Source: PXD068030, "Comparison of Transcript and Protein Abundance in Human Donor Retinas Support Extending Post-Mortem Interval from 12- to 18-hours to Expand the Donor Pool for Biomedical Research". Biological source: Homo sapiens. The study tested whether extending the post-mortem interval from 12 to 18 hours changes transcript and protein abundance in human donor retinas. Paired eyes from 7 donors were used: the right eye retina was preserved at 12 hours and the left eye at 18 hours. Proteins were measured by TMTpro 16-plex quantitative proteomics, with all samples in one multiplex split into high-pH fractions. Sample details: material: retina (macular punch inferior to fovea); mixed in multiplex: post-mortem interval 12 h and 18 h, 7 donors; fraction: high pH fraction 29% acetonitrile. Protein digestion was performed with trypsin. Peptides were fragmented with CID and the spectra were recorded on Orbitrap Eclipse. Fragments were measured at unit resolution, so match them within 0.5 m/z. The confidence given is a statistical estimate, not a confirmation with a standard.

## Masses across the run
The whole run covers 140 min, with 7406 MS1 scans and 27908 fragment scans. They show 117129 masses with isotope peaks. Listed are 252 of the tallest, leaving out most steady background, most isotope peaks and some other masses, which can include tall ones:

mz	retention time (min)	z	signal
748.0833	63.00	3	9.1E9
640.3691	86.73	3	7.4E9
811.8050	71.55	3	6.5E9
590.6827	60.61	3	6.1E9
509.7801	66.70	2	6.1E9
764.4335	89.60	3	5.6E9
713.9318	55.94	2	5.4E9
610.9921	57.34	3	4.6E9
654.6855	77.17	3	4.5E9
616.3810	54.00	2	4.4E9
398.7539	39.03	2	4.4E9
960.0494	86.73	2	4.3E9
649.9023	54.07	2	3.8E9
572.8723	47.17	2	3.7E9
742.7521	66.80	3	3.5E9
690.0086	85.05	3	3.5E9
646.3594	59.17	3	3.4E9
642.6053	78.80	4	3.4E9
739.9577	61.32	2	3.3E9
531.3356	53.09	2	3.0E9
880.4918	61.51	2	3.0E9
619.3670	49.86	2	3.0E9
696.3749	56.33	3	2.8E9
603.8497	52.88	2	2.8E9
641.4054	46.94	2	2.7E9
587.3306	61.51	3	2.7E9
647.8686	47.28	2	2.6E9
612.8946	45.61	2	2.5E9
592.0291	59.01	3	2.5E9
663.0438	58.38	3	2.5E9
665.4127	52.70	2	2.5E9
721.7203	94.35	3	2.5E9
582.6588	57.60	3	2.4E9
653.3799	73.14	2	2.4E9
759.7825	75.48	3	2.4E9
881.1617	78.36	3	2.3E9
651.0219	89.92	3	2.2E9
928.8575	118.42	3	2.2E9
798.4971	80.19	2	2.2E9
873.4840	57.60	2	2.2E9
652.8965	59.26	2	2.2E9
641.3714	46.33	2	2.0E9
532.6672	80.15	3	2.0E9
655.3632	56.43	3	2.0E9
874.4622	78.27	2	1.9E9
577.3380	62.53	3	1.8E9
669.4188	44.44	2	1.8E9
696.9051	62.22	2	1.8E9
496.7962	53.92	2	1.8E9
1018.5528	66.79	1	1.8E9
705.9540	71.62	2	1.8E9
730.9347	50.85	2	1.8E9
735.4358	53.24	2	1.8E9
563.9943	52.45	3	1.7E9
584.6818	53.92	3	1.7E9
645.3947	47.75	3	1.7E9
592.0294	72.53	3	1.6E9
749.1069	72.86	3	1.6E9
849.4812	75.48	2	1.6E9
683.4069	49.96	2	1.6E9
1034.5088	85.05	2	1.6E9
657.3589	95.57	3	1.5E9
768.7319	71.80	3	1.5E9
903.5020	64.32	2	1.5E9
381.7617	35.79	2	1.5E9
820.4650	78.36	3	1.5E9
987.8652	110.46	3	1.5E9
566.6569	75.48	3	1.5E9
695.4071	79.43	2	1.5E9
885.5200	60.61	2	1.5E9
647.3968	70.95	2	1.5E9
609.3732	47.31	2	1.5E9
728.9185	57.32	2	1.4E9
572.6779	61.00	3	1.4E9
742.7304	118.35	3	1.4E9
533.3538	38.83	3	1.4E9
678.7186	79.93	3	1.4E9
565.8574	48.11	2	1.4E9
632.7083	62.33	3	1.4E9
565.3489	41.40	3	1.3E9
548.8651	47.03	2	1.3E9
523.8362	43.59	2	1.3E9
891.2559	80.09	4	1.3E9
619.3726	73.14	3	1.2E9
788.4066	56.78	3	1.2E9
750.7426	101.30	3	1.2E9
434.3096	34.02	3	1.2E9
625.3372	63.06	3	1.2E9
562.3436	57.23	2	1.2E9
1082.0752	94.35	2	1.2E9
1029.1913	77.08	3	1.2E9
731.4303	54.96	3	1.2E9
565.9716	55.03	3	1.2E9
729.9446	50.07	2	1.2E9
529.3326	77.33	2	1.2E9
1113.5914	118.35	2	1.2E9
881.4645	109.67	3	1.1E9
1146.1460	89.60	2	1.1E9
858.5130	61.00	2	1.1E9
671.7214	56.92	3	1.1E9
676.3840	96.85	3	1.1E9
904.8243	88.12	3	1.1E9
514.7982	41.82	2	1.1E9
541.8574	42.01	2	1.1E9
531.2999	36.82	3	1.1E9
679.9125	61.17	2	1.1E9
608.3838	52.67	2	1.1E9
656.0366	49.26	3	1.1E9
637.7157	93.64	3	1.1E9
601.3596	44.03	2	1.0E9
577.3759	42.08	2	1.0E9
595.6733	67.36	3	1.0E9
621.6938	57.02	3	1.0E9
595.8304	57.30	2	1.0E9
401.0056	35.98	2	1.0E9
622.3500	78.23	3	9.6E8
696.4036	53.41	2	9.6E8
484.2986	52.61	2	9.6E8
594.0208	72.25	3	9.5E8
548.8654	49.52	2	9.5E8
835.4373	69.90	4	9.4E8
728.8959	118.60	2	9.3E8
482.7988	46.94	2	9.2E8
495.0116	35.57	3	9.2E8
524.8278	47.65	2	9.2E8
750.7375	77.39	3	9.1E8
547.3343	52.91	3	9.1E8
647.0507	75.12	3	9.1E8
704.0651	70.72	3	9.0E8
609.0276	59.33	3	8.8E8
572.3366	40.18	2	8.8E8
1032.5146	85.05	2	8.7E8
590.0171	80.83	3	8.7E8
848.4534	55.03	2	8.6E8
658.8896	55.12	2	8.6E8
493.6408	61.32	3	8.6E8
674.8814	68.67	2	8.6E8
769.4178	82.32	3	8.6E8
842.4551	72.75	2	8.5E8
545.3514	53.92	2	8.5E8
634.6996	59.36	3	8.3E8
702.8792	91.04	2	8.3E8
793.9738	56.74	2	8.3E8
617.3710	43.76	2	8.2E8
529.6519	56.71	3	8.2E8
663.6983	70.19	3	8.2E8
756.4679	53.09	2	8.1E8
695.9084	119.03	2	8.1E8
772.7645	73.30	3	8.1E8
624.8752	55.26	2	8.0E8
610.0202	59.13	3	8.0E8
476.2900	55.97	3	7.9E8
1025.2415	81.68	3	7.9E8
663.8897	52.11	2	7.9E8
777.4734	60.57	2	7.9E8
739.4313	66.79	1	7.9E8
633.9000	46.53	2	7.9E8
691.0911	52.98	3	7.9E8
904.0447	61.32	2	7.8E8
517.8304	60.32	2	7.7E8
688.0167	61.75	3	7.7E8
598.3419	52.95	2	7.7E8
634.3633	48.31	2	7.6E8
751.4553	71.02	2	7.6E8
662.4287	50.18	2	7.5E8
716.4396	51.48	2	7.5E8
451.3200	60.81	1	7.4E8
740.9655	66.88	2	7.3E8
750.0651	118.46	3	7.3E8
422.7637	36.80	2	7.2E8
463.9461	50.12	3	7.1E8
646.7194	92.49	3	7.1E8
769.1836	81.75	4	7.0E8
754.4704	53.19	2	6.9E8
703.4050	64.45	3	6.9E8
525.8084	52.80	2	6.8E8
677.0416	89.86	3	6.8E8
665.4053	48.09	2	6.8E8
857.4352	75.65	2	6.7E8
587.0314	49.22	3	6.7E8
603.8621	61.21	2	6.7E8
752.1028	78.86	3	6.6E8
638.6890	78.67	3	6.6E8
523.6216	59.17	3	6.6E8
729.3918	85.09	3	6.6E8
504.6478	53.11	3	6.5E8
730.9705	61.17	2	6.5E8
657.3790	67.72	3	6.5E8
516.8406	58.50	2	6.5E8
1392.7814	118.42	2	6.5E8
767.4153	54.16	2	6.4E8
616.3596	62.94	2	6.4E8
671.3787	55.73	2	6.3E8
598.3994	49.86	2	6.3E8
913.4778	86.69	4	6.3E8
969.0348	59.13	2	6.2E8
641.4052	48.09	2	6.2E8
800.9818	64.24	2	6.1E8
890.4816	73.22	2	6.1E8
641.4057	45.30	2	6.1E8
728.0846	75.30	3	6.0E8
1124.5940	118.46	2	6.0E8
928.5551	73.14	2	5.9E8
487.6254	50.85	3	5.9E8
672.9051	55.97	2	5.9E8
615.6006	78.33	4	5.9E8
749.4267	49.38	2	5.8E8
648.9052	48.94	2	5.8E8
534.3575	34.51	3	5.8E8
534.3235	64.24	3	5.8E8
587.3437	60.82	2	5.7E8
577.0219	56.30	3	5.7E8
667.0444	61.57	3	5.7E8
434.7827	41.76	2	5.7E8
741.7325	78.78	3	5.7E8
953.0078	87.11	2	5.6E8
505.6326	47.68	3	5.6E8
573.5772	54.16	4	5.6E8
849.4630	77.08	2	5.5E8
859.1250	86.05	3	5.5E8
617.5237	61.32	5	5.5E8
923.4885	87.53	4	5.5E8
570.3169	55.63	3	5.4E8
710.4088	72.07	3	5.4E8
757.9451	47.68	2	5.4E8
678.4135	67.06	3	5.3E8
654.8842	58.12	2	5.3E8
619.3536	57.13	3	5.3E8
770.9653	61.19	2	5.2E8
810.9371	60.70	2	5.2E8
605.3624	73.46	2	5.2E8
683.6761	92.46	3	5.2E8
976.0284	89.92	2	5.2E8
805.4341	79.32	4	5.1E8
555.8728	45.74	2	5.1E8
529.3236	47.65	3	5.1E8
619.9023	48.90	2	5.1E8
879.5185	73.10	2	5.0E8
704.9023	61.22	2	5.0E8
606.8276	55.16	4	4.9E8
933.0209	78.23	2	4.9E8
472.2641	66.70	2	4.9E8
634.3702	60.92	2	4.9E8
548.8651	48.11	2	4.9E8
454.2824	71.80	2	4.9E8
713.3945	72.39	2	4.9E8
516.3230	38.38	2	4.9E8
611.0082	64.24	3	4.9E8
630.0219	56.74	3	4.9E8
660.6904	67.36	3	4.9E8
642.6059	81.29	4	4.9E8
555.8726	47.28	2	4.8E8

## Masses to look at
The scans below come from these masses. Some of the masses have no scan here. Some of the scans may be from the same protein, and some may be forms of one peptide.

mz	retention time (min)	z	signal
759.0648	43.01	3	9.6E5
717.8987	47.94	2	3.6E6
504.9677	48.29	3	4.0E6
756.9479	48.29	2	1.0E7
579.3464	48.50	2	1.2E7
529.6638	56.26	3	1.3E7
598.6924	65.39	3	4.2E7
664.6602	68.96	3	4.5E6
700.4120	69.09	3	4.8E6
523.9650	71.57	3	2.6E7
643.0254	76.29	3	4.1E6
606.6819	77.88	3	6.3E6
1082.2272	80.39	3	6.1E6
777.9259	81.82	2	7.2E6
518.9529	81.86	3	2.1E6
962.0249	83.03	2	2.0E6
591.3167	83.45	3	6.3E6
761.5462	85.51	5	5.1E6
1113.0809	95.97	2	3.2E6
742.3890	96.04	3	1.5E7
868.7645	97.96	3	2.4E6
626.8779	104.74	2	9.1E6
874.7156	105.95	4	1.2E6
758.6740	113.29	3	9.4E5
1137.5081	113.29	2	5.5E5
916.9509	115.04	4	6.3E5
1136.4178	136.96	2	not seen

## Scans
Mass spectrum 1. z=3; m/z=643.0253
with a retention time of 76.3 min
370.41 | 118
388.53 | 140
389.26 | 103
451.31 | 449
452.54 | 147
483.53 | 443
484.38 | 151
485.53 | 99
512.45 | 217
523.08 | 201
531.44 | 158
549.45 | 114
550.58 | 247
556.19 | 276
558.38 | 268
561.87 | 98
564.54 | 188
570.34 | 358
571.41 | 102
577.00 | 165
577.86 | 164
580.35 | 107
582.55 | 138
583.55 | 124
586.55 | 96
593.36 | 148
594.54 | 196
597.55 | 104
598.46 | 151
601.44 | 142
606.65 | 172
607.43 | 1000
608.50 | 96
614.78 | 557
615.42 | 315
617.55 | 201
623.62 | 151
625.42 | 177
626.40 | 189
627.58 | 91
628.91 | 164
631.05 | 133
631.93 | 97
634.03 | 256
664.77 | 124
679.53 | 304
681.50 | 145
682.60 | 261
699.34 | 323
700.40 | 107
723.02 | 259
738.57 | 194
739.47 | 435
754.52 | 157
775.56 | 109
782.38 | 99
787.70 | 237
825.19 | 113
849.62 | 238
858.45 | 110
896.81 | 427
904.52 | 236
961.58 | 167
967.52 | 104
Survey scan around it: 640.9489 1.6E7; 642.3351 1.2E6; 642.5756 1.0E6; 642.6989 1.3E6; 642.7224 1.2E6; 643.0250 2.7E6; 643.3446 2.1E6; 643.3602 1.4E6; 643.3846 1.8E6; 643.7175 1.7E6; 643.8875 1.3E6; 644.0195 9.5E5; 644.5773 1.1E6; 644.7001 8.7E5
Top hit: [TMTpro]-LLPFEGPGLESPRPN
How sure: 0.99
Alternative assignments: none
Assigned peaks:
ion	m/z
y5	570.34
y6	699.34
y10^2	512.45
y11^2	577.00
b2	531.44
b4	775.56
b5	904.52
b6	961.58
b8^2	558.38
b9^2	614.78
b10^2	679.53
b11^2	723.02
b13^2	849.62
y9^2 or y4	483.53
y5 13C	571.41
y6 13C	700.40

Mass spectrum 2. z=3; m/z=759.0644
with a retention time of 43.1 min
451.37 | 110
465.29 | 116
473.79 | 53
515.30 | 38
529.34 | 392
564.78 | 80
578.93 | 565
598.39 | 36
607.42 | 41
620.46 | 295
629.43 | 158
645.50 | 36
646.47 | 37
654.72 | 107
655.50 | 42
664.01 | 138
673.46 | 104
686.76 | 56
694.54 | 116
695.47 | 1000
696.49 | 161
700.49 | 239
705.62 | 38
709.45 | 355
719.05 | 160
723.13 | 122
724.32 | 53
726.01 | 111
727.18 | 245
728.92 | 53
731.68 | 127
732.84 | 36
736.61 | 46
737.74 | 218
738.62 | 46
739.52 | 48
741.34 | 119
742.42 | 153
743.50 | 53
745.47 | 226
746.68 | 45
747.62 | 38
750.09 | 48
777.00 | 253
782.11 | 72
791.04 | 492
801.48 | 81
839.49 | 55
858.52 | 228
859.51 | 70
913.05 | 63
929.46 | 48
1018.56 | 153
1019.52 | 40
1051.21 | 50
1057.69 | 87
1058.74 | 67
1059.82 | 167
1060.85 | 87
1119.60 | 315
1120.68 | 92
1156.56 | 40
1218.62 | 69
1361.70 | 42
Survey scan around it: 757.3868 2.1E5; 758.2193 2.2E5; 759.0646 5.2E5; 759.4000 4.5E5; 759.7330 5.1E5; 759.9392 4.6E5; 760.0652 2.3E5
Top hit: [TMTpro]-GSSHQQQVTC[Carbamidomethyl]YPFK[TMTpro]
How sure: 0.99
Alternative assignments: none
Assigned peaks:
ion	m/z
y1	451.37
y2	598.39
y3	695.47
y4	858.52
y5	1018.56
y6	1119.60
y7	1218.62
y9^2	737.74
b4	673.46
b5	801.48
b6	929.46
b6^2	465.29
b7	1057.69
b7^2	529.34
b8	1156.56
b8^2	578.93
b9^2	629.43
b10^2	709.45
b11^2	791.04
b12^2	839.49
b13^2	913.05
b9-H2O^2	620.46
b10-H2O^2	700.49
y3 13C	696.49
y4 13C	859.51
y5 13C	1019.52
b7 13C	1058.74
y6 13C	1120.68

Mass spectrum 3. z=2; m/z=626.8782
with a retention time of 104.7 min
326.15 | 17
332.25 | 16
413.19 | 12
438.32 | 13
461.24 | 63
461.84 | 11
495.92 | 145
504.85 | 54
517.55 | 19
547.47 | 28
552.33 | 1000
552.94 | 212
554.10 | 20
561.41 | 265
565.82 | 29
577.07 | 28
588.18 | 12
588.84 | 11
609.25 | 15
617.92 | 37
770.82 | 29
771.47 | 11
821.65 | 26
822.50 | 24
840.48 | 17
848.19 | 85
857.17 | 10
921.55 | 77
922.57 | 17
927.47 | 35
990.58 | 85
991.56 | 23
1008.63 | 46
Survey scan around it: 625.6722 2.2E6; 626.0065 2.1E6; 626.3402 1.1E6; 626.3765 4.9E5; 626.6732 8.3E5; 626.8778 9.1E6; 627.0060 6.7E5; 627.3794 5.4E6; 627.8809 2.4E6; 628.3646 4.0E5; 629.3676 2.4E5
Top hit: [TMTpro]-LEQFVSIL
How sure: 0.85
Alternative assignments: something unlisted (prob. 0.15)
Assigned peaks:
ion	m/z
y3	332.25
b2	547.47
b4	822.50
b5	921.55
b6	1008.63
b6-H2O	990.58
parent-H2O^2	617.92
b5 13C	922.57

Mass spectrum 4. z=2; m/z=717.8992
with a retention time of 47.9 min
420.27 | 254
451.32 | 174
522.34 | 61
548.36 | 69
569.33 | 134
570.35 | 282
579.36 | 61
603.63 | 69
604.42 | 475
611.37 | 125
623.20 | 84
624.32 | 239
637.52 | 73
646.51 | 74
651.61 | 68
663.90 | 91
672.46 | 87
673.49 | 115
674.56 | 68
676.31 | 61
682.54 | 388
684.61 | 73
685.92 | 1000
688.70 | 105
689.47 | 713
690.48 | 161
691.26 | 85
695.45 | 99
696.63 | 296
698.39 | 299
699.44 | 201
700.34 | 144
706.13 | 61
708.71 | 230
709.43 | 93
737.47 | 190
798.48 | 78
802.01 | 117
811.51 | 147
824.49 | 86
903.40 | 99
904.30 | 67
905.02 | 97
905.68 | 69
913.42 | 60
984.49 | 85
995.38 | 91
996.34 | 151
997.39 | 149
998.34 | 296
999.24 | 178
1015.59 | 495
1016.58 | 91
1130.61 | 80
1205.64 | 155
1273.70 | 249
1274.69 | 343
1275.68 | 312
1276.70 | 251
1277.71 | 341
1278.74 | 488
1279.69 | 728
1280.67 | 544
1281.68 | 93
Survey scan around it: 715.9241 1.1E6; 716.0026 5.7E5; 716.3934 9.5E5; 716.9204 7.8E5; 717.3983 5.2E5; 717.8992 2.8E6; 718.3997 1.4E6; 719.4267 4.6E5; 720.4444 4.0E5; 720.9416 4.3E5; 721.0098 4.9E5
Top hit: [TMTpro]-DGFISC[Carbamidomethyl]K[TMTpro]
How sure: 0.99
Alternative assignments: none
Assigned peaks:
ion	m/z
y1	451.32
y2	611.37
y3	698.39
y4	811.51
y6	1015.59
b1	420.27
b3	624.32
b4	737.47
b5	824.49
b6	984.49
y6 13C	1016.58

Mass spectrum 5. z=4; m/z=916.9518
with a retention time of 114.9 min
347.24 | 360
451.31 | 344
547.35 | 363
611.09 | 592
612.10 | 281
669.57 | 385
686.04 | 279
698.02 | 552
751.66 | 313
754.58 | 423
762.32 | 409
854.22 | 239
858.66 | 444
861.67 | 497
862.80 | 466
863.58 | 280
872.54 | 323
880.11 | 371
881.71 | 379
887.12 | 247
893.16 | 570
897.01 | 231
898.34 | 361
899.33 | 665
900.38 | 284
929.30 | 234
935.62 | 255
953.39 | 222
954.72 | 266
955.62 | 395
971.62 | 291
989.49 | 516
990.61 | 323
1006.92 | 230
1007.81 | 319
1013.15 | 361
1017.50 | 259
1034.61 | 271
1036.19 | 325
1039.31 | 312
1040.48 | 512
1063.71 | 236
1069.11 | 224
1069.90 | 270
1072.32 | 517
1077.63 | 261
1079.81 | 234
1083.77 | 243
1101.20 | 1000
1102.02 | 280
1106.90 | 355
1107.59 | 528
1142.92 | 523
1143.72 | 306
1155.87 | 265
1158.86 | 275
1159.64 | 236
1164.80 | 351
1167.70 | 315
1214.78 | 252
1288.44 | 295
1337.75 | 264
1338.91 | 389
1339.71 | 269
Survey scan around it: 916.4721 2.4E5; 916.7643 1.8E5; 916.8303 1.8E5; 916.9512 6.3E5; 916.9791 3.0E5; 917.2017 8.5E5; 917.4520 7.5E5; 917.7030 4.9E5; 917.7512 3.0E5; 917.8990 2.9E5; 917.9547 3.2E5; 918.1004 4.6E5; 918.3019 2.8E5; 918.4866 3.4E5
Top hit: [TMTpro]-LETTWMTAVGLSEM[Oxidation]AAEAAYQTGADQASITAR
How sure: 0.90
Alternative assignments: none
Assigned peaks:
ion	m/z
y3	347.24
y10	989.49
y18^2	898.34
y20^2	1036.19
y21^2	1079.81
y23^2	1164.80
b5	935.62
b7	1167.70
b9	1337.75
b16^2	1006.92
b19^2	1142.92
b21^2	1288.44
b22^2	1338.91
y5 or b2	547.35
y10 13C	990.61

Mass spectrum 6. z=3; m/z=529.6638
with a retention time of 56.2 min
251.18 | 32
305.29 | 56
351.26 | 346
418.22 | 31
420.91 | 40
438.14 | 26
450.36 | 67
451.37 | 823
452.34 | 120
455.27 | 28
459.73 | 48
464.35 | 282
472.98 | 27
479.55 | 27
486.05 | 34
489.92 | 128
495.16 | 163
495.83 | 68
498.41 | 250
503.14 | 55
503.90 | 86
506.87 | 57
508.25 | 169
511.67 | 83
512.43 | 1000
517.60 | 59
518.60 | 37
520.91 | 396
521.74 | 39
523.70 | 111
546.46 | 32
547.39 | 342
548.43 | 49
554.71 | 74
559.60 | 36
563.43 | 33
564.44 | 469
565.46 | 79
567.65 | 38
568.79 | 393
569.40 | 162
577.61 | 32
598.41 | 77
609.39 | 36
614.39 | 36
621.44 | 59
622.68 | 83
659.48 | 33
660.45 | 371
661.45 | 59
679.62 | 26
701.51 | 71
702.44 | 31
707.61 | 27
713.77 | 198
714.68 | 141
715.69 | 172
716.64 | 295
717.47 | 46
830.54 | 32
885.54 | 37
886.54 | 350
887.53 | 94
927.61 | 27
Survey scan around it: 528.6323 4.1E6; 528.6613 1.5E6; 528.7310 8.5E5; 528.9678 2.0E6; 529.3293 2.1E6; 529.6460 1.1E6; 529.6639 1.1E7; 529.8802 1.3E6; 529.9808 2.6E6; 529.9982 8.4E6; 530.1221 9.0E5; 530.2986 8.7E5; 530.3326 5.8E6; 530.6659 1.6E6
Top hit: [TMTpro]-LELPEHLK[TMTpro]
How sure: 0.99
Alternative assignments: none
Assigned peaks:
ion	m/z
y1	451.37
y2	564.44
y3	701.51
y3^2	351.26
y4	830.54
y5	927.61
y5^2	464.35
y6^2	520.91
b2	547.39
b3	660.45
b5	886.54
b6^2	512.43
b7^2	568.79
y2-H2O	546.46
parent-H2O^3	523.70
y1 13C	452.34
b2 13C	548.43
y2 13C	565.46
b3 13C	661.45
y3 13C	702.44
b5 13C	887.53

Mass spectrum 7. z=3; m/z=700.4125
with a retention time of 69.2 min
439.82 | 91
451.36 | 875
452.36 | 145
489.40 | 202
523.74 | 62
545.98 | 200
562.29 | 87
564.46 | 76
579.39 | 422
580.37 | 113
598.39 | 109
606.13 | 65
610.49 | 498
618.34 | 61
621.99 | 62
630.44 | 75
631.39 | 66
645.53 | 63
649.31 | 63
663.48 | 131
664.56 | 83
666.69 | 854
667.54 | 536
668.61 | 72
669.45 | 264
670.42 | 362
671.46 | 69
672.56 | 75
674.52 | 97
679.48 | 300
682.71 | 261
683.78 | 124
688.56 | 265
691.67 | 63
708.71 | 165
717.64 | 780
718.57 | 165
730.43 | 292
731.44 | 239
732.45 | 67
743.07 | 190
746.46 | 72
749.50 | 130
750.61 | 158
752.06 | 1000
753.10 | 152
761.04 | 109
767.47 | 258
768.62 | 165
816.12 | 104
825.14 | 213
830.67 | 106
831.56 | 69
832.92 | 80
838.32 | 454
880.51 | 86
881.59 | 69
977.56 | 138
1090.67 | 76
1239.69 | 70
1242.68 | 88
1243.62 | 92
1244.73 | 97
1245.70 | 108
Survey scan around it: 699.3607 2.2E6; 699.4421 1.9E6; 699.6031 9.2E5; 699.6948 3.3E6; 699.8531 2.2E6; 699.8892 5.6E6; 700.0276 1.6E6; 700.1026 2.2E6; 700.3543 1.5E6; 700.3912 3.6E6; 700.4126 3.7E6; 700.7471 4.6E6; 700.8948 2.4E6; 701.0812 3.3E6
Top hit: [TMTpro]-SSAISAGVIEITSQK[TMTpro]
How sure: 0.99
Alternative assignments: none
Assigned peaks:
ion	m/z
y1	451.36
y2	579.39
y4	767.47
y5	880.51
b4	663.48
b7^2	439.82
b8	977.56
b8^2	489.40
b9	1090.67
b9^2	545.98
b10^2	610.49
b12^2	717.64
b13^2	761.04
b14^2	825.14
y4-H2O	749.50
b13-H2O^2	752.06
b14-H2O^2	816.12
y7^2 or y2-NH3	562.29
y1 13C	452.36
y2 13C	580.37
y4 13C	768.62

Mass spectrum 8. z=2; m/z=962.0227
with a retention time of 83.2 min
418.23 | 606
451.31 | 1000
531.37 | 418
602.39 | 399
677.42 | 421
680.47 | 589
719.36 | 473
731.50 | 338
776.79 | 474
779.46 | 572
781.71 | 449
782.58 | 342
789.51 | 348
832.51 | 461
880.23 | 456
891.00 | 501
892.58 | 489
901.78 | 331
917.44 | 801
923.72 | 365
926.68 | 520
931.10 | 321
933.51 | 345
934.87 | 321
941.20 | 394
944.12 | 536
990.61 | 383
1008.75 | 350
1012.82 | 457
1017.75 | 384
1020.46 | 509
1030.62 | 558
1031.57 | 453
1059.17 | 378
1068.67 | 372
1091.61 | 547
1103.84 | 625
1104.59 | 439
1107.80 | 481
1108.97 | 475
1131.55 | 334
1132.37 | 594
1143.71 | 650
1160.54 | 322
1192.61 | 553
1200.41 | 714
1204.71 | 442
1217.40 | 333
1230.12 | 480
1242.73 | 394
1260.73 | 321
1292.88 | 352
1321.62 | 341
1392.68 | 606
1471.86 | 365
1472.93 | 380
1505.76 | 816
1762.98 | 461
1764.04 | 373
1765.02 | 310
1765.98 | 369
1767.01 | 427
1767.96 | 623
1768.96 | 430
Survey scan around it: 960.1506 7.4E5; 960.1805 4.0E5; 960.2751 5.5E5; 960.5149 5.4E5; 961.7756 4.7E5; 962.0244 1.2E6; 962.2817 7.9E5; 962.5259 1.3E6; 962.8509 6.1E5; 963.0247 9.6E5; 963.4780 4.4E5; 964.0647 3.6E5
Top hit: [TMTpro]-LLAETAGMIGVQEMR
How sure: 0.99
Alternative assignments: none
Assigned peaks:
ion	m/z
y6	719.36
y9	1020.46
y11	1192.61
y12	1321.62
y13	1392.68
y14	1505.76
b1	418.23
b2	531.37
b3	602.39
b4	731.50
b9	1204.71
b5 or y7	832.51
y10 or b8	1091.61

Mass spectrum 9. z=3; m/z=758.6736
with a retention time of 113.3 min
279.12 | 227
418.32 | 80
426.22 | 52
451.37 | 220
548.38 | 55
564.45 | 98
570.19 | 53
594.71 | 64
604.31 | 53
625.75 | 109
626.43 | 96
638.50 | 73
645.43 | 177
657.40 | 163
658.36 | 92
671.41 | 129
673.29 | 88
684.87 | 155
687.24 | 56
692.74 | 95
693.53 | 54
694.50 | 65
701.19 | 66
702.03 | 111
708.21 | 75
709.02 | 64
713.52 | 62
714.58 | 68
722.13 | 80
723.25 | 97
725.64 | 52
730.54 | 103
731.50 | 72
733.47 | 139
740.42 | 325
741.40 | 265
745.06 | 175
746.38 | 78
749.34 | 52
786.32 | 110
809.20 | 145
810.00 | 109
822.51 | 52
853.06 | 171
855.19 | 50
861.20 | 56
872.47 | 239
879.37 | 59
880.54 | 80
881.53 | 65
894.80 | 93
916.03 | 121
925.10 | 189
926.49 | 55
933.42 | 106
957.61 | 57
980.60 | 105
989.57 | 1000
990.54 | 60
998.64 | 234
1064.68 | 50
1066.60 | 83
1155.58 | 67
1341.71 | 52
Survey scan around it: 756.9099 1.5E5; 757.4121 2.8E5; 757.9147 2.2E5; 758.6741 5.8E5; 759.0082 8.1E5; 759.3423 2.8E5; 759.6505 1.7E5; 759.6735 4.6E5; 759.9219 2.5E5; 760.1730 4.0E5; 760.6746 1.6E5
Top hit: [TMTpro]-ISEVFDC[Carbamidomethyl]WFESGSM[Oxidation]PY
How sure: 0.90
Alternative assignments: none
Assigned peaks:
ion	m/z
y2	279.12
y3	426.22
y5	570.19
y6	657.40
y7	786.32
y8	933.42
b1	418.32
b4	733.47
b5	880.54
b7	1155.58
b8	1341.71
b8^2	671.41
b9^2	745.06
b11^2	853.06
b13^2	925.10
b14^2	998.64
b12-H2O^2	872.47
b13-H2O^2	916.03
b14-H2O^2	989.57
y6 13C	658.36

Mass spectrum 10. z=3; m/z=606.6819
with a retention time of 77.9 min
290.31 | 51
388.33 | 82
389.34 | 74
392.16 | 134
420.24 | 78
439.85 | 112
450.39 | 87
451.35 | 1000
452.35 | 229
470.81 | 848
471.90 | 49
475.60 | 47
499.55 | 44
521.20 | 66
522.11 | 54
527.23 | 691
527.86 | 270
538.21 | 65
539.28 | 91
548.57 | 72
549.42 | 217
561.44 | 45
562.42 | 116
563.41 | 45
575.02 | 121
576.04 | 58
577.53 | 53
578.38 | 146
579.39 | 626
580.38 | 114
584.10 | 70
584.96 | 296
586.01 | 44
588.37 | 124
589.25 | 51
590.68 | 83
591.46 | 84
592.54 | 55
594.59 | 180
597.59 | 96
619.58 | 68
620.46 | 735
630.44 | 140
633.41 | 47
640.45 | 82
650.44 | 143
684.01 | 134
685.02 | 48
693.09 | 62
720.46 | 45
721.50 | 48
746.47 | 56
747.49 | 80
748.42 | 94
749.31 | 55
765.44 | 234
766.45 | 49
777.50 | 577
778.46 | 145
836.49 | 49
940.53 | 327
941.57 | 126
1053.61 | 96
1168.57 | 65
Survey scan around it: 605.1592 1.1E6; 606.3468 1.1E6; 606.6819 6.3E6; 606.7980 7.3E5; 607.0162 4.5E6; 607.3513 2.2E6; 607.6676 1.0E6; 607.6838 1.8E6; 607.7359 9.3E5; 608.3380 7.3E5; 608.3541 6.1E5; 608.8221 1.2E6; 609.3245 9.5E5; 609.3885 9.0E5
Top hit: [TMTpro]-DPLFYLDAQK[TMTpro]
How sure: 0.99
Alternative assignments: none
Assigned peaks:
ion	m/z
y1	451.35
y2	579.39
y2^2	290.31
y3	650.44
y4	765.44
y5^2	439.85
b1	420.24
b3	630.44
b4	777.50
b5	940.53
b5^2	470.81
b6	1053.61
b6^2	527.23
b7	1168.57
b7^2	584.96
b8^2	620.46
y2-H2O	561.44
y2-NH3	562.42
y3-NH3	633.41
y4-H2O	747.49
y4-NH3	748.42
y1 13C	452.35
y2-NH3 13C	563.41
y2 13C	580.38
y4-NH3 13C	749.31
y4 13C	766.45
b4 13C	778.46
b5 13C	941.57

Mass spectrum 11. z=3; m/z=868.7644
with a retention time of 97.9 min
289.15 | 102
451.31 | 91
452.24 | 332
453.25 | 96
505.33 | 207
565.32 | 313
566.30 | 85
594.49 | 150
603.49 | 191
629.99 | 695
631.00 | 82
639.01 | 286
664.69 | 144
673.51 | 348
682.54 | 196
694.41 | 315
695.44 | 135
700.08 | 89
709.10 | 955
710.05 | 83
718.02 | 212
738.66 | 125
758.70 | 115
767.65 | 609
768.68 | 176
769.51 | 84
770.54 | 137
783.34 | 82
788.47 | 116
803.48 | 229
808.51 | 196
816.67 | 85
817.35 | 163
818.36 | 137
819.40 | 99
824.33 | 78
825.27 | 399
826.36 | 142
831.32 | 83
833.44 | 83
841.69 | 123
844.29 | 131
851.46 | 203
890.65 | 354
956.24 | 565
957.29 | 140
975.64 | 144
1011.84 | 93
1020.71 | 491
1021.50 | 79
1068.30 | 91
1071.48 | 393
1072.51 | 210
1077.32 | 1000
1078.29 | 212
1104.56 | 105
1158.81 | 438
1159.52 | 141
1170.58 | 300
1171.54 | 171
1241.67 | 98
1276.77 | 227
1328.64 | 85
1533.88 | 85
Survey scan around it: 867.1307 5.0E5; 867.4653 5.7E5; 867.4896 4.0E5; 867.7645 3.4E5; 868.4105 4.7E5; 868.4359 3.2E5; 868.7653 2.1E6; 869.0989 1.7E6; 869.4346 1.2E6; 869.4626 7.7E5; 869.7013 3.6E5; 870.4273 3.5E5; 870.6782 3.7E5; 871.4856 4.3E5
Top hit: [TMTpro]-LLSNGWETASAVDMMELYNR
How sure: 0.99
Alternative assignments: none
Assigned peaks:
ion	m/z
y2	289.15
y3	452.24
y4	565.32
y5	694.41
y8	1071.48
y9	1170.58
y10	1241.67
y11	1328.64
y11^2	664.69
b6	975.64
b7	1104.56
b8^2	603.49
b9	1276.77
b9^2	639.01
b10^2	682.54
b11^2	718.02
b12	1533.88
b12^2	767.65
b14^2	890.65
b15^2	956.24
b16^2	1020.71
b17^2	1077.32
b18^2	1158.81
b10-H2O^2	673.51
b11-H2O^2	709.10
y6 or b13^2	825.27
y3 13C	453.25
y4 13C	566.30
y5 13C	695.44
y8 13C	1072.51
y9 13C	1171.54

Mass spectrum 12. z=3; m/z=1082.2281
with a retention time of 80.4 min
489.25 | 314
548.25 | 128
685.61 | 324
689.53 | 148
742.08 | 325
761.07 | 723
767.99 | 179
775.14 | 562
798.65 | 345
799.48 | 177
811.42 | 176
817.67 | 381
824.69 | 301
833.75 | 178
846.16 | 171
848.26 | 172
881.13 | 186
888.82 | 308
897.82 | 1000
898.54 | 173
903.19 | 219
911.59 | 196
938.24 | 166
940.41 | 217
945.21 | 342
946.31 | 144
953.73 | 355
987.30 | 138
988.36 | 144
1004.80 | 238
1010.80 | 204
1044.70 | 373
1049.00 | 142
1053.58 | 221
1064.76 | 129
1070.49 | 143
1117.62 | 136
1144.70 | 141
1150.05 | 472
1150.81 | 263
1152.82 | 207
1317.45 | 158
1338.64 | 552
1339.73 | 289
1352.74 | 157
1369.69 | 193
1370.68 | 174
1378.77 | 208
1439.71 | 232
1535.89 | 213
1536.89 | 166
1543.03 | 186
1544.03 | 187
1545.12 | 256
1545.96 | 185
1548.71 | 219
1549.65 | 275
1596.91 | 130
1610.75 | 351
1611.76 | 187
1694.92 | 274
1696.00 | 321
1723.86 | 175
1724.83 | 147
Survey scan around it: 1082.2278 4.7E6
Top hit: [TMTpro]-AIPLVLVSGNHDIGNTPTAETVEEFC[Carbamidomethyl]R as its M+1 isotope
How sure: 0.90
Alternative assignments: none
Assigned peaks:
ion	m/z
y7	940.41
y11	1338.64
y12	1439.71
y14	1610.75
y15	1723.86
y17^2	988.36
y20^2	1117.62
b2	489.25
b5	798.65
b6	911.59
b7	1010.80
b12^2	761.07
b13^2	817.67
b14^2	846.16
b15^2	903.19
b16^2	953.73
b20^2	1152.82
b23^2	1317.45
b5 13C	799.48
y11 13C	1339.73
y14 13C	1611.76
y15 13C	1724.83

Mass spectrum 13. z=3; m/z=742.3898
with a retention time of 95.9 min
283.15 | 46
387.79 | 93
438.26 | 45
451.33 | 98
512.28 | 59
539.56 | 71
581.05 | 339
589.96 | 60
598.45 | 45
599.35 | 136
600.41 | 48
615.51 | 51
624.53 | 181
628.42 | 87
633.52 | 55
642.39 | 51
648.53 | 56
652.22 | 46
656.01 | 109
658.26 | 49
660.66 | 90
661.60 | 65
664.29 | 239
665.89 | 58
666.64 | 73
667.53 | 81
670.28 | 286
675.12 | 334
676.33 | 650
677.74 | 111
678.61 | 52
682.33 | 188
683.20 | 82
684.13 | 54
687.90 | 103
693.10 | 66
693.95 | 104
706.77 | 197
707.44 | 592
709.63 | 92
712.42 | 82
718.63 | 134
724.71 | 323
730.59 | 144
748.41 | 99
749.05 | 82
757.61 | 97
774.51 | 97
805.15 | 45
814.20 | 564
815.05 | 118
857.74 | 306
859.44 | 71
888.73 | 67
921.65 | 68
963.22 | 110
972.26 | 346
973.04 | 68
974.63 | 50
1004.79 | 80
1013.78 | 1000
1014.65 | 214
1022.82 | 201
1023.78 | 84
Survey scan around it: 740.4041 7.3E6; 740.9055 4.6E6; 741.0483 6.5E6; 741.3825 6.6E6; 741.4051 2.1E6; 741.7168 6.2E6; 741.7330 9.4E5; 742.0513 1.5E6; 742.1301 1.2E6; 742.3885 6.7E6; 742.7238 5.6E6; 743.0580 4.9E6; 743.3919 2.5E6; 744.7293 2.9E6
Top hit: [TMTpro]-AVSLVTDSTSTFLSQTTY
How sure: 0.90
Alternative assignments: none
Assigned peaks:
ion	m/z
y2	283.15
y4	512.28
y5	599.35
y6	712.42
y7	859.44
b5	774.51
b9^2	589.96
b10^2	633.52
b12^2	757.61
b13^2	814.20
b14^2	857.74
b15^2	921.65
b16^2	972.26
b17^2	1022.82
b9-H2O^2	581.05
b10-H2O^2	624.53
b11-H2O^2	675.12
b12-H2O^2	748.41
b16-H2O^2	963.22
b17-H2O^2	1013.78
y5 13C	600.41

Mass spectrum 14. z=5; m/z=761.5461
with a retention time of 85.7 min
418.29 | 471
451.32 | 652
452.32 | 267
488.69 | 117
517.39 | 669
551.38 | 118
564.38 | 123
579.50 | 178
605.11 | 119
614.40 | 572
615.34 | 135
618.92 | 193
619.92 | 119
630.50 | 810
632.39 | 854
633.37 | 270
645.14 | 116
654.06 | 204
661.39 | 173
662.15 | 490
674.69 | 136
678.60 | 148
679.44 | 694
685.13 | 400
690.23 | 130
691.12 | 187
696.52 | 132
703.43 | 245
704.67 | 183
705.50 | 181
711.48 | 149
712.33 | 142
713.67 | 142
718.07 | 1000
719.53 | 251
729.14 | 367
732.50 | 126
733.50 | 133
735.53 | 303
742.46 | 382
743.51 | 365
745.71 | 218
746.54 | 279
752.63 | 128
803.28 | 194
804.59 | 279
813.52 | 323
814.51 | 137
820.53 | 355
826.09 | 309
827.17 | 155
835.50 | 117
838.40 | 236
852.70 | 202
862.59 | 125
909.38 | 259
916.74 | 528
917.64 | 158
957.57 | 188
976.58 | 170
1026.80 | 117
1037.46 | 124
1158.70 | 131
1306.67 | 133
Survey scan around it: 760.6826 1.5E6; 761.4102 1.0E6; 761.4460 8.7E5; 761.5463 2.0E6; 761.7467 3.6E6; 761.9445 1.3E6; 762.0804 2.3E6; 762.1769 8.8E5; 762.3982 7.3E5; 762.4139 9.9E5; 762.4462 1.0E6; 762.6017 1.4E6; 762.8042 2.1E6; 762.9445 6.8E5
Top hit: unidentified

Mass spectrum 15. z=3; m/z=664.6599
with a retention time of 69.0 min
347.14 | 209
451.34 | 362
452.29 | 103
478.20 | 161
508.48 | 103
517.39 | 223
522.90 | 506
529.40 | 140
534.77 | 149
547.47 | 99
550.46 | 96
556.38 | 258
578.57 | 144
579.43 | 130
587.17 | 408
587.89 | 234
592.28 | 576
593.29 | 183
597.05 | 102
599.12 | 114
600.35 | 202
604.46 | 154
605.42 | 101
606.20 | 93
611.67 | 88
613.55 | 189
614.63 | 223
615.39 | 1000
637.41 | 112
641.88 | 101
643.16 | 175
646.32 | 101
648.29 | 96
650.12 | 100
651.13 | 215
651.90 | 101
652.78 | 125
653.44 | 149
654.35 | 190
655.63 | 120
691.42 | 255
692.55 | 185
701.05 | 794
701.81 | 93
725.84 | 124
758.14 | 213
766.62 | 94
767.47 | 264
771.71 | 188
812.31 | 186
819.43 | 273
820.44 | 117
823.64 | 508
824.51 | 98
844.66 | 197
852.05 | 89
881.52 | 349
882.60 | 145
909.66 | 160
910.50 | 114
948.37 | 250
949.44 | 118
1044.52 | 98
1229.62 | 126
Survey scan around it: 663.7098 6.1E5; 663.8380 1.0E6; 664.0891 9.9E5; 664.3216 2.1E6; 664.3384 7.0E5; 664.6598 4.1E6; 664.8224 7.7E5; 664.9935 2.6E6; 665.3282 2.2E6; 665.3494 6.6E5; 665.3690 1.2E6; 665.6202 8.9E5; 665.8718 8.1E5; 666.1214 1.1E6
Top hit: [TMTpro]-AMFINYEQVNMGDR
How sure: 0.99
Alternative assignments: none
Assigned peaks:
ion	m/z
y3	347.14
y4	478.20
y5	592.28
y6	691.42
y7	819.43
y8	948.37
y9^2	556.38
y10^2	613.55
b3	654.35
b4	767.47
b5	881.52
b6	1044.52
b6^2	522.90
b7^2	587.17
b9^2	701.05
b10^2	758.14
b11^2	823.64
b12^2	852.05
b13^2	909.66
y5 13C	593.29
y7 13C	820.44
b5 13C	882.60
y8 13C	949.44

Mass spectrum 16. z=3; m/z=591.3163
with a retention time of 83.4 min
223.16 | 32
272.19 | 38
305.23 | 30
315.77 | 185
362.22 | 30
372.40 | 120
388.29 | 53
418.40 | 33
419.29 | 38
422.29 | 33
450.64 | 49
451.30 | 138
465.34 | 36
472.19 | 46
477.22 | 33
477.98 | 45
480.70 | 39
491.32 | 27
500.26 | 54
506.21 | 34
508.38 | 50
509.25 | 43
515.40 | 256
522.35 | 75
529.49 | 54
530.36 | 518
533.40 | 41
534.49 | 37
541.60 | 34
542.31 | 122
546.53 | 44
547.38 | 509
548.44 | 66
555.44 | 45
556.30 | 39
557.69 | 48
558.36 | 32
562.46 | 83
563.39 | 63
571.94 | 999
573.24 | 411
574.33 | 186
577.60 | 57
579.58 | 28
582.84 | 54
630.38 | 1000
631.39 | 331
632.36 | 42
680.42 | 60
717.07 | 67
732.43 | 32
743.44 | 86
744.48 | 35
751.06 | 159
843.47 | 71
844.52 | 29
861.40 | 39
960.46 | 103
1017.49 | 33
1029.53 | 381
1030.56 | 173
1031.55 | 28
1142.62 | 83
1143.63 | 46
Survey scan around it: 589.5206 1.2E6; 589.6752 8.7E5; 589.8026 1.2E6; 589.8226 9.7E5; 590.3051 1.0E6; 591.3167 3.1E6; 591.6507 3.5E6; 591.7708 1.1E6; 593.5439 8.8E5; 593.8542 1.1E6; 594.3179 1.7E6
Top hit: [TMTpro]-IFDYGEIPNFPR
How sure: 0.99
Alternative assignments: none
Assigned peaks:
ion	m/z
y2	272.19
y3	419.29
y4	533.40
y5	630.38
y5^2	315.77
y6	743.44
y6^2	372.40
y8^2	465.34
b1	418.40
b3	680.42
b4	843.47
b6	1029.53
b6^2	515.40
b7	1142.62
b7^2	571.94
b10^2	751.06
y5 13C	631.39
y6 13C	744.48
b4 13C	844.52
b6 13C	1030.56
b7 13C	1143.63

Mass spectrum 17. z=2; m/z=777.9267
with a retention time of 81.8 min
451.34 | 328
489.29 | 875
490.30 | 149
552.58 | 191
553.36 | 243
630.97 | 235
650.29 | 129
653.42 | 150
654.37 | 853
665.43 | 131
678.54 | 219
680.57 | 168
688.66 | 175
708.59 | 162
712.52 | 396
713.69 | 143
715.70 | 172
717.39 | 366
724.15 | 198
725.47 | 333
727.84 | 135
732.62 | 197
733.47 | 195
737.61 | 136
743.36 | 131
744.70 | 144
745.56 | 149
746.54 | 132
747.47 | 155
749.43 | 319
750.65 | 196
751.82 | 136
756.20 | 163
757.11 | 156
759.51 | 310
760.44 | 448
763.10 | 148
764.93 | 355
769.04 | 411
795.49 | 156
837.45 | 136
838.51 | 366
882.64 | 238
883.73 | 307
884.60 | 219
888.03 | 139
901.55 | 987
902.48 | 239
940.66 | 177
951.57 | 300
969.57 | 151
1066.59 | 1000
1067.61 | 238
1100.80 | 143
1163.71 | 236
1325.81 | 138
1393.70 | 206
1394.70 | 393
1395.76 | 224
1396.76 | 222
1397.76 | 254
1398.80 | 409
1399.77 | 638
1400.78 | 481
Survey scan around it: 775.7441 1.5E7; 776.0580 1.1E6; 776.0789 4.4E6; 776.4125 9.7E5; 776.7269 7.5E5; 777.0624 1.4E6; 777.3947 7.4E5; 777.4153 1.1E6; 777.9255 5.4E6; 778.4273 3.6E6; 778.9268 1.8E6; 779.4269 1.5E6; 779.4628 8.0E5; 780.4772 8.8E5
Top hit: [TMTpro]-SFDALLDNLSR
How sure: 0.95
Alternative assignments: none
Assigned peaks:
ion	m/z
y4	489.29
y6	717.39
y8	901.55
y8^2	451.34
y10	1163.71
b3	654.37
b4	725.47
b5	838.51
b6	951.57
b7	1066.59
parent-H2O^2	769.04
y4 13C	490.30
y8 13C	902.48
b7 13C	1067.61

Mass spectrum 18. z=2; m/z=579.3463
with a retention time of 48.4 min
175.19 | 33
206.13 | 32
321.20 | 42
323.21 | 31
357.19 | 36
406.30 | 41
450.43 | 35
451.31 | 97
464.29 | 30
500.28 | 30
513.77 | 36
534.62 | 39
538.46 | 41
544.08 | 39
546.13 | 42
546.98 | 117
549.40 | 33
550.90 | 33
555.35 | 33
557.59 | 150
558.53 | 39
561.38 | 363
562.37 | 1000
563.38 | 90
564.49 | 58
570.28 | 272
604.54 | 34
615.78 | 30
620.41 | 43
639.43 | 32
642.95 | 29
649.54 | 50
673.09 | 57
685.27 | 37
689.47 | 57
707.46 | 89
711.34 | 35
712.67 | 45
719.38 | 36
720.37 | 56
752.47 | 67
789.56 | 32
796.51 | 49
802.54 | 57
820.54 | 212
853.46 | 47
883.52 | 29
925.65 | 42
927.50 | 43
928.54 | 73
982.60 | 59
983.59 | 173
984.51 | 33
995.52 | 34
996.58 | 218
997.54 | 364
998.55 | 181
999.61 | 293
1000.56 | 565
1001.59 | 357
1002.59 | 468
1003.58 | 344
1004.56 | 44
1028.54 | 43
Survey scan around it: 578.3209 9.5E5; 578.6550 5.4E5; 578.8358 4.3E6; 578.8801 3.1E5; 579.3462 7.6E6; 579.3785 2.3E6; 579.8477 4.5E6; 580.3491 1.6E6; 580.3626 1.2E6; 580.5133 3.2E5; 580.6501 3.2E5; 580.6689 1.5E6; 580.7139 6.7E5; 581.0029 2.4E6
Top hit: [TMTpro]-TLTSLYR
How sure: 0.90
Alternative assignments: none
Assigned peaks:
ion	m/z
y1	175.19
y3	451.31
y4	538.46
y5	639.43
y6	752.47
b1	406.30
b3	620.41
b4	707.46
b5	820.54
b6	983.59
y2-NH3	321.20
b4-H2O	689.47
b5-H2O	802.54
parent-H2O^2	570.28
b6 13C	984.51

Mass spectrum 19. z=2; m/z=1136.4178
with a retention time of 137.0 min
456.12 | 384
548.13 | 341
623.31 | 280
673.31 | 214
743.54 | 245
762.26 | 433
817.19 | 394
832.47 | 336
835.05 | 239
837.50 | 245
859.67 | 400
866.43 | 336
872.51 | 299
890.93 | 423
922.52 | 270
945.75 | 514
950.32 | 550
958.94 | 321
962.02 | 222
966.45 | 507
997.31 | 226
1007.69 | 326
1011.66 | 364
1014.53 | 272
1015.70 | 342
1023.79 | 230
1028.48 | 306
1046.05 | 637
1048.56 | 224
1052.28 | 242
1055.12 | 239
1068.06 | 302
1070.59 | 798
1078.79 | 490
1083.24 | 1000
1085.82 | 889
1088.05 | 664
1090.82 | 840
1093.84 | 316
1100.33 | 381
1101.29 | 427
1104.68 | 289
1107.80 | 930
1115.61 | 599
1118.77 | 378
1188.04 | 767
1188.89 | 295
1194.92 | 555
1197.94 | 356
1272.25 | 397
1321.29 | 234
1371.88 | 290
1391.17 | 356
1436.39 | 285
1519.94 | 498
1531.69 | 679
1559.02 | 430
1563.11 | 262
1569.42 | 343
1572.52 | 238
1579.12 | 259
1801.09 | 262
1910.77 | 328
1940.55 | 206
Top hit: unknown

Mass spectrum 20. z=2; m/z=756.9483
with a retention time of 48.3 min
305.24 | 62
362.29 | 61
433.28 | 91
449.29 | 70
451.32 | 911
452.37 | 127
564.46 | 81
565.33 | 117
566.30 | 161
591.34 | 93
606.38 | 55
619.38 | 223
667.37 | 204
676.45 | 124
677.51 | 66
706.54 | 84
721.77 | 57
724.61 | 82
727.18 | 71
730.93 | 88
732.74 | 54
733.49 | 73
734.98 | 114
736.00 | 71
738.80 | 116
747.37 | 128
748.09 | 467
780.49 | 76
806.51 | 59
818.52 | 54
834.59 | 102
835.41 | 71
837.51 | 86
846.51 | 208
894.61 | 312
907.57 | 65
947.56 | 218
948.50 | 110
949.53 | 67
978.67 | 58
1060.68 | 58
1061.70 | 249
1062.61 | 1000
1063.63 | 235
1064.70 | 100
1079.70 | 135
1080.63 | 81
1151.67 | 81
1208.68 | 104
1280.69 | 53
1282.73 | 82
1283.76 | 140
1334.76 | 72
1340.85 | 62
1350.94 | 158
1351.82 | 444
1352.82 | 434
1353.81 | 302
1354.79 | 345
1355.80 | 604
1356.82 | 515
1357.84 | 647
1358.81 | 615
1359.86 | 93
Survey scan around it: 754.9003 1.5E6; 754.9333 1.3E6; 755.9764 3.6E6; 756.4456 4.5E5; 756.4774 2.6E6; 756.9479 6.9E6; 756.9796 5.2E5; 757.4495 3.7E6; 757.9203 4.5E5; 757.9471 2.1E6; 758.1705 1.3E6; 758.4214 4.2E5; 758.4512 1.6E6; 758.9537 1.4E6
Top hit: [TMTpro]-GSGLGGLTDK[TMTpro]
How sure: 0.99
Alternative assignments: none
Assigned peaks:
ion	m/z
y1	451.32
y2	566.30
y3	667.37
y4	780.49
y5	837.51
y6	894.61
y9	1151.67
b1	362.29
b2	449.29
b4	619.38
b5	676.45
b6	733.49
b7	846.51
b8	947.56
b9	1062.61
y1-H2O	433.28
a4	591.34
a7	818.52
parent-H2O^2	748.09
y1 13C	452.37
b5 13C	677.51
b8 13C	948.50
b9 13C	1063.63

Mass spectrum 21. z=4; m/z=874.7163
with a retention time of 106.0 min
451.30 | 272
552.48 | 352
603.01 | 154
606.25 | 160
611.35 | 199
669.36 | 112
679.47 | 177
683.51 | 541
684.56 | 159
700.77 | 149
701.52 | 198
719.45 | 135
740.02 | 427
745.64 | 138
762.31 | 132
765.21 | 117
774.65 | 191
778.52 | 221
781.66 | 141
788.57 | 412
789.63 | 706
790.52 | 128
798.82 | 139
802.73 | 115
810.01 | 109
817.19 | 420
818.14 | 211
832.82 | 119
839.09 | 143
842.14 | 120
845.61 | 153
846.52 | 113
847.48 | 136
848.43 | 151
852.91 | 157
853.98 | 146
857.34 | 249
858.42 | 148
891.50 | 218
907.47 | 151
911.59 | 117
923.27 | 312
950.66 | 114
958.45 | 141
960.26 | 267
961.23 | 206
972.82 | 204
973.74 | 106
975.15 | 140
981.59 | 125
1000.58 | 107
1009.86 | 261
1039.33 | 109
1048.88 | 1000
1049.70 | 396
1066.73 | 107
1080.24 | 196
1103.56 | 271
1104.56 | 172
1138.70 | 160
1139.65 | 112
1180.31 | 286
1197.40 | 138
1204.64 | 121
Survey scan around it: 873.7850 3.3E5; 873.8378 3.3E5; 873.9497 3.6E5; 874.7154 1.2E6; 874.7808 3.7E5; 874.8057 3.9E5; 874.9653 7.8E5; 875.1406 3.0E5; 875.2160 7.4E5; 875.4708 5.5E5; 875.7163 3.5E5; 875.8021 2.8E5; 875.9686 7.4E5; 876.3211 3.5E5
Top hit: [TMTpro]-ILTLTDEQFLVQDQFPVTPVSTLC[Carbamidomethyl]AEAR
How sure: 0.90
Alternative assignments: none
Assigned peaks:
ion	m/z
y5	606.25
y6	719.45
y8	907.47
y10	1103.56
y10^2	552.48
y11	1204.64
y14^2	774.65
y17^2	960.26
b4	745.64
b9^2	683.51
b10^2	740.02
b11^2	789.63
b14^2	975.15
b15^2	1048.88
b18^2	1197.40
y10 13C	1104.56

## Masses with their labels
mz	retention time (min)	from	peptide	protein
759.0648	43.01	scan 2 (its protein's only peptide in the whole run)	[TMTpro]-GSSHQQQVTC[Carbamidomethyl]YPFK[TMTpro]	POMT1 (rests on one peptide)
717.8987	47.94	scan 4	[TMTpro]-DGFISC[Carbamidomethyl]K[TMTpro]	CABP5
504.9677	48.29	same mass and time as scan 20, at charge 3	[TMTpro]-GSGLGGLTDK[TMTpro]	PNP
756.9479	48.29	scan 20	[TMTpro]-GSGLGGLTDK[TMTpro]	PNP
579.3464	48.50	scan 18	[TMTpro]-TLTSLYR	DIABLO
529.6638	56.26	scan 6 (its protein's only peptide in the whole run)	[TMTpro]-LELPEHLK[TMTpro]	RFK (rests on one peptide)
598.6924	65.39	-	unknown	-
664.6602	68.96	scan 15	[TMTpro]-AMFINYEQVNMGDR	LCMT1
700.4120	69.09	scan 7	[TMTpro]-SSAISAGVIEITSQK[TMTpro]	RP1
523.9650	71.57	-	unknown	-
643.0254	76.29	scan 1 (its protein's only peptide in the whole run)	[TMTpro]-LLPFEGPGLESPRPN	DIDO1 (rests on one peptide)
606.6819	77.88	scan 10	[TMTpro]-DPLFYLDAQK[TMTpro]	SLC27A4
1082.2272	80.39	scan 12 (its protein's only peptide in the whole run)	[TMTpro]-AIPLVLVSGNHDIGNTPTAETVEEFC[Carbamidomethyl]R as its M+1 isotope	CPPED1 (rests on one peptide)
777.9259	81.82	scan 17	[TMTpro]-SFDALLDNLSR	RP1
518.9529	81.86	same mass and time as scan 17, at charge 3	[TMTpro]-SFDALLDNLSR	RP1
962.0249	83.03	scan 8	[TMTpro]-LLAETAGMIGVQEMR	CABP5
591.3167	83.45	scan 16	[TMTpro]-IFDYGEIPNFPR	PNP
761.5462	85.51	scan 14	unknown	-
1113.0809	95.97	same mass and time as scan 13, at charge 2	[TMTpro]-AVSLVTDSTSTFLSQTTY	DIABLO
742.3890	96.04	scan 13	[TMTpro]-AVSLVTDSTSTFLSQTTY	DIABLO
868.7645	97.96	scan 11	[TMTpro]-LLSNGWETASAVDMMELYNR	LCMT1
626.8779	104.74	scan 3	[TMTpro]-LEQFVSIL	PNP
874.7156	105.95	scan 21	[TMTpro]-ILTLTDEQFLVQDQFPVTPVSTLC[Carbamidomethyl]AEAR	VPS51
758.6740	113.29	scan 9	[TMTpro]-ISEVFDC[Carbamidomethyl]WFESGSM[Oxidation]PY	IARS1
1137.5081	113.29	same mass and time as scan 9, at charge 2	[TMTpro]-ISEVFDC[Carbamidomethyl]WFESGSM[Oxidation]PY	IARS1
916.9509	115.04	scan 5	[TMTpro]-LETTWMTAVGLSEM[Oxidation]AAEAAYQTGADQASITAR	DIABLO
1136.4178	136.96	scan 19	unknown	-

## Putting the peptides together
- Scans 3, 16 and 20: 3 peptides of Purine nucleoside phosphorylase (PNP, P00491). These scans cover residues 32-41, 47-58 and 271-278 of its 289 residues.
- Scans 4 and 8: 2 peptides of Calcium-binding protein 5 (CABP5, Q9NP86). These scans cover residues 45-51 and 97-111 of its 173 residues.
- Scans 5, 13 and 18: 3 peptides of Diablo IAP-binding mitochondrial protein (DIABLO, Q9NR28). These scans cover residues 77-94, 109-115 and 153-184 of its 239 residues.
- Scans 7 and 17: 2 peptides of Oxygen-regulated protein 1 (RP1, P56715). These scans cover residues 62-72 and 542-556 of its 2156 residues.
- Scans 11 and 15: 2 peptides of Leucine carboxyl methyltransferase 1 (LCMT1, Q9UIC8). These scans cover residues 223-236 and 268-287 of its 334 residues.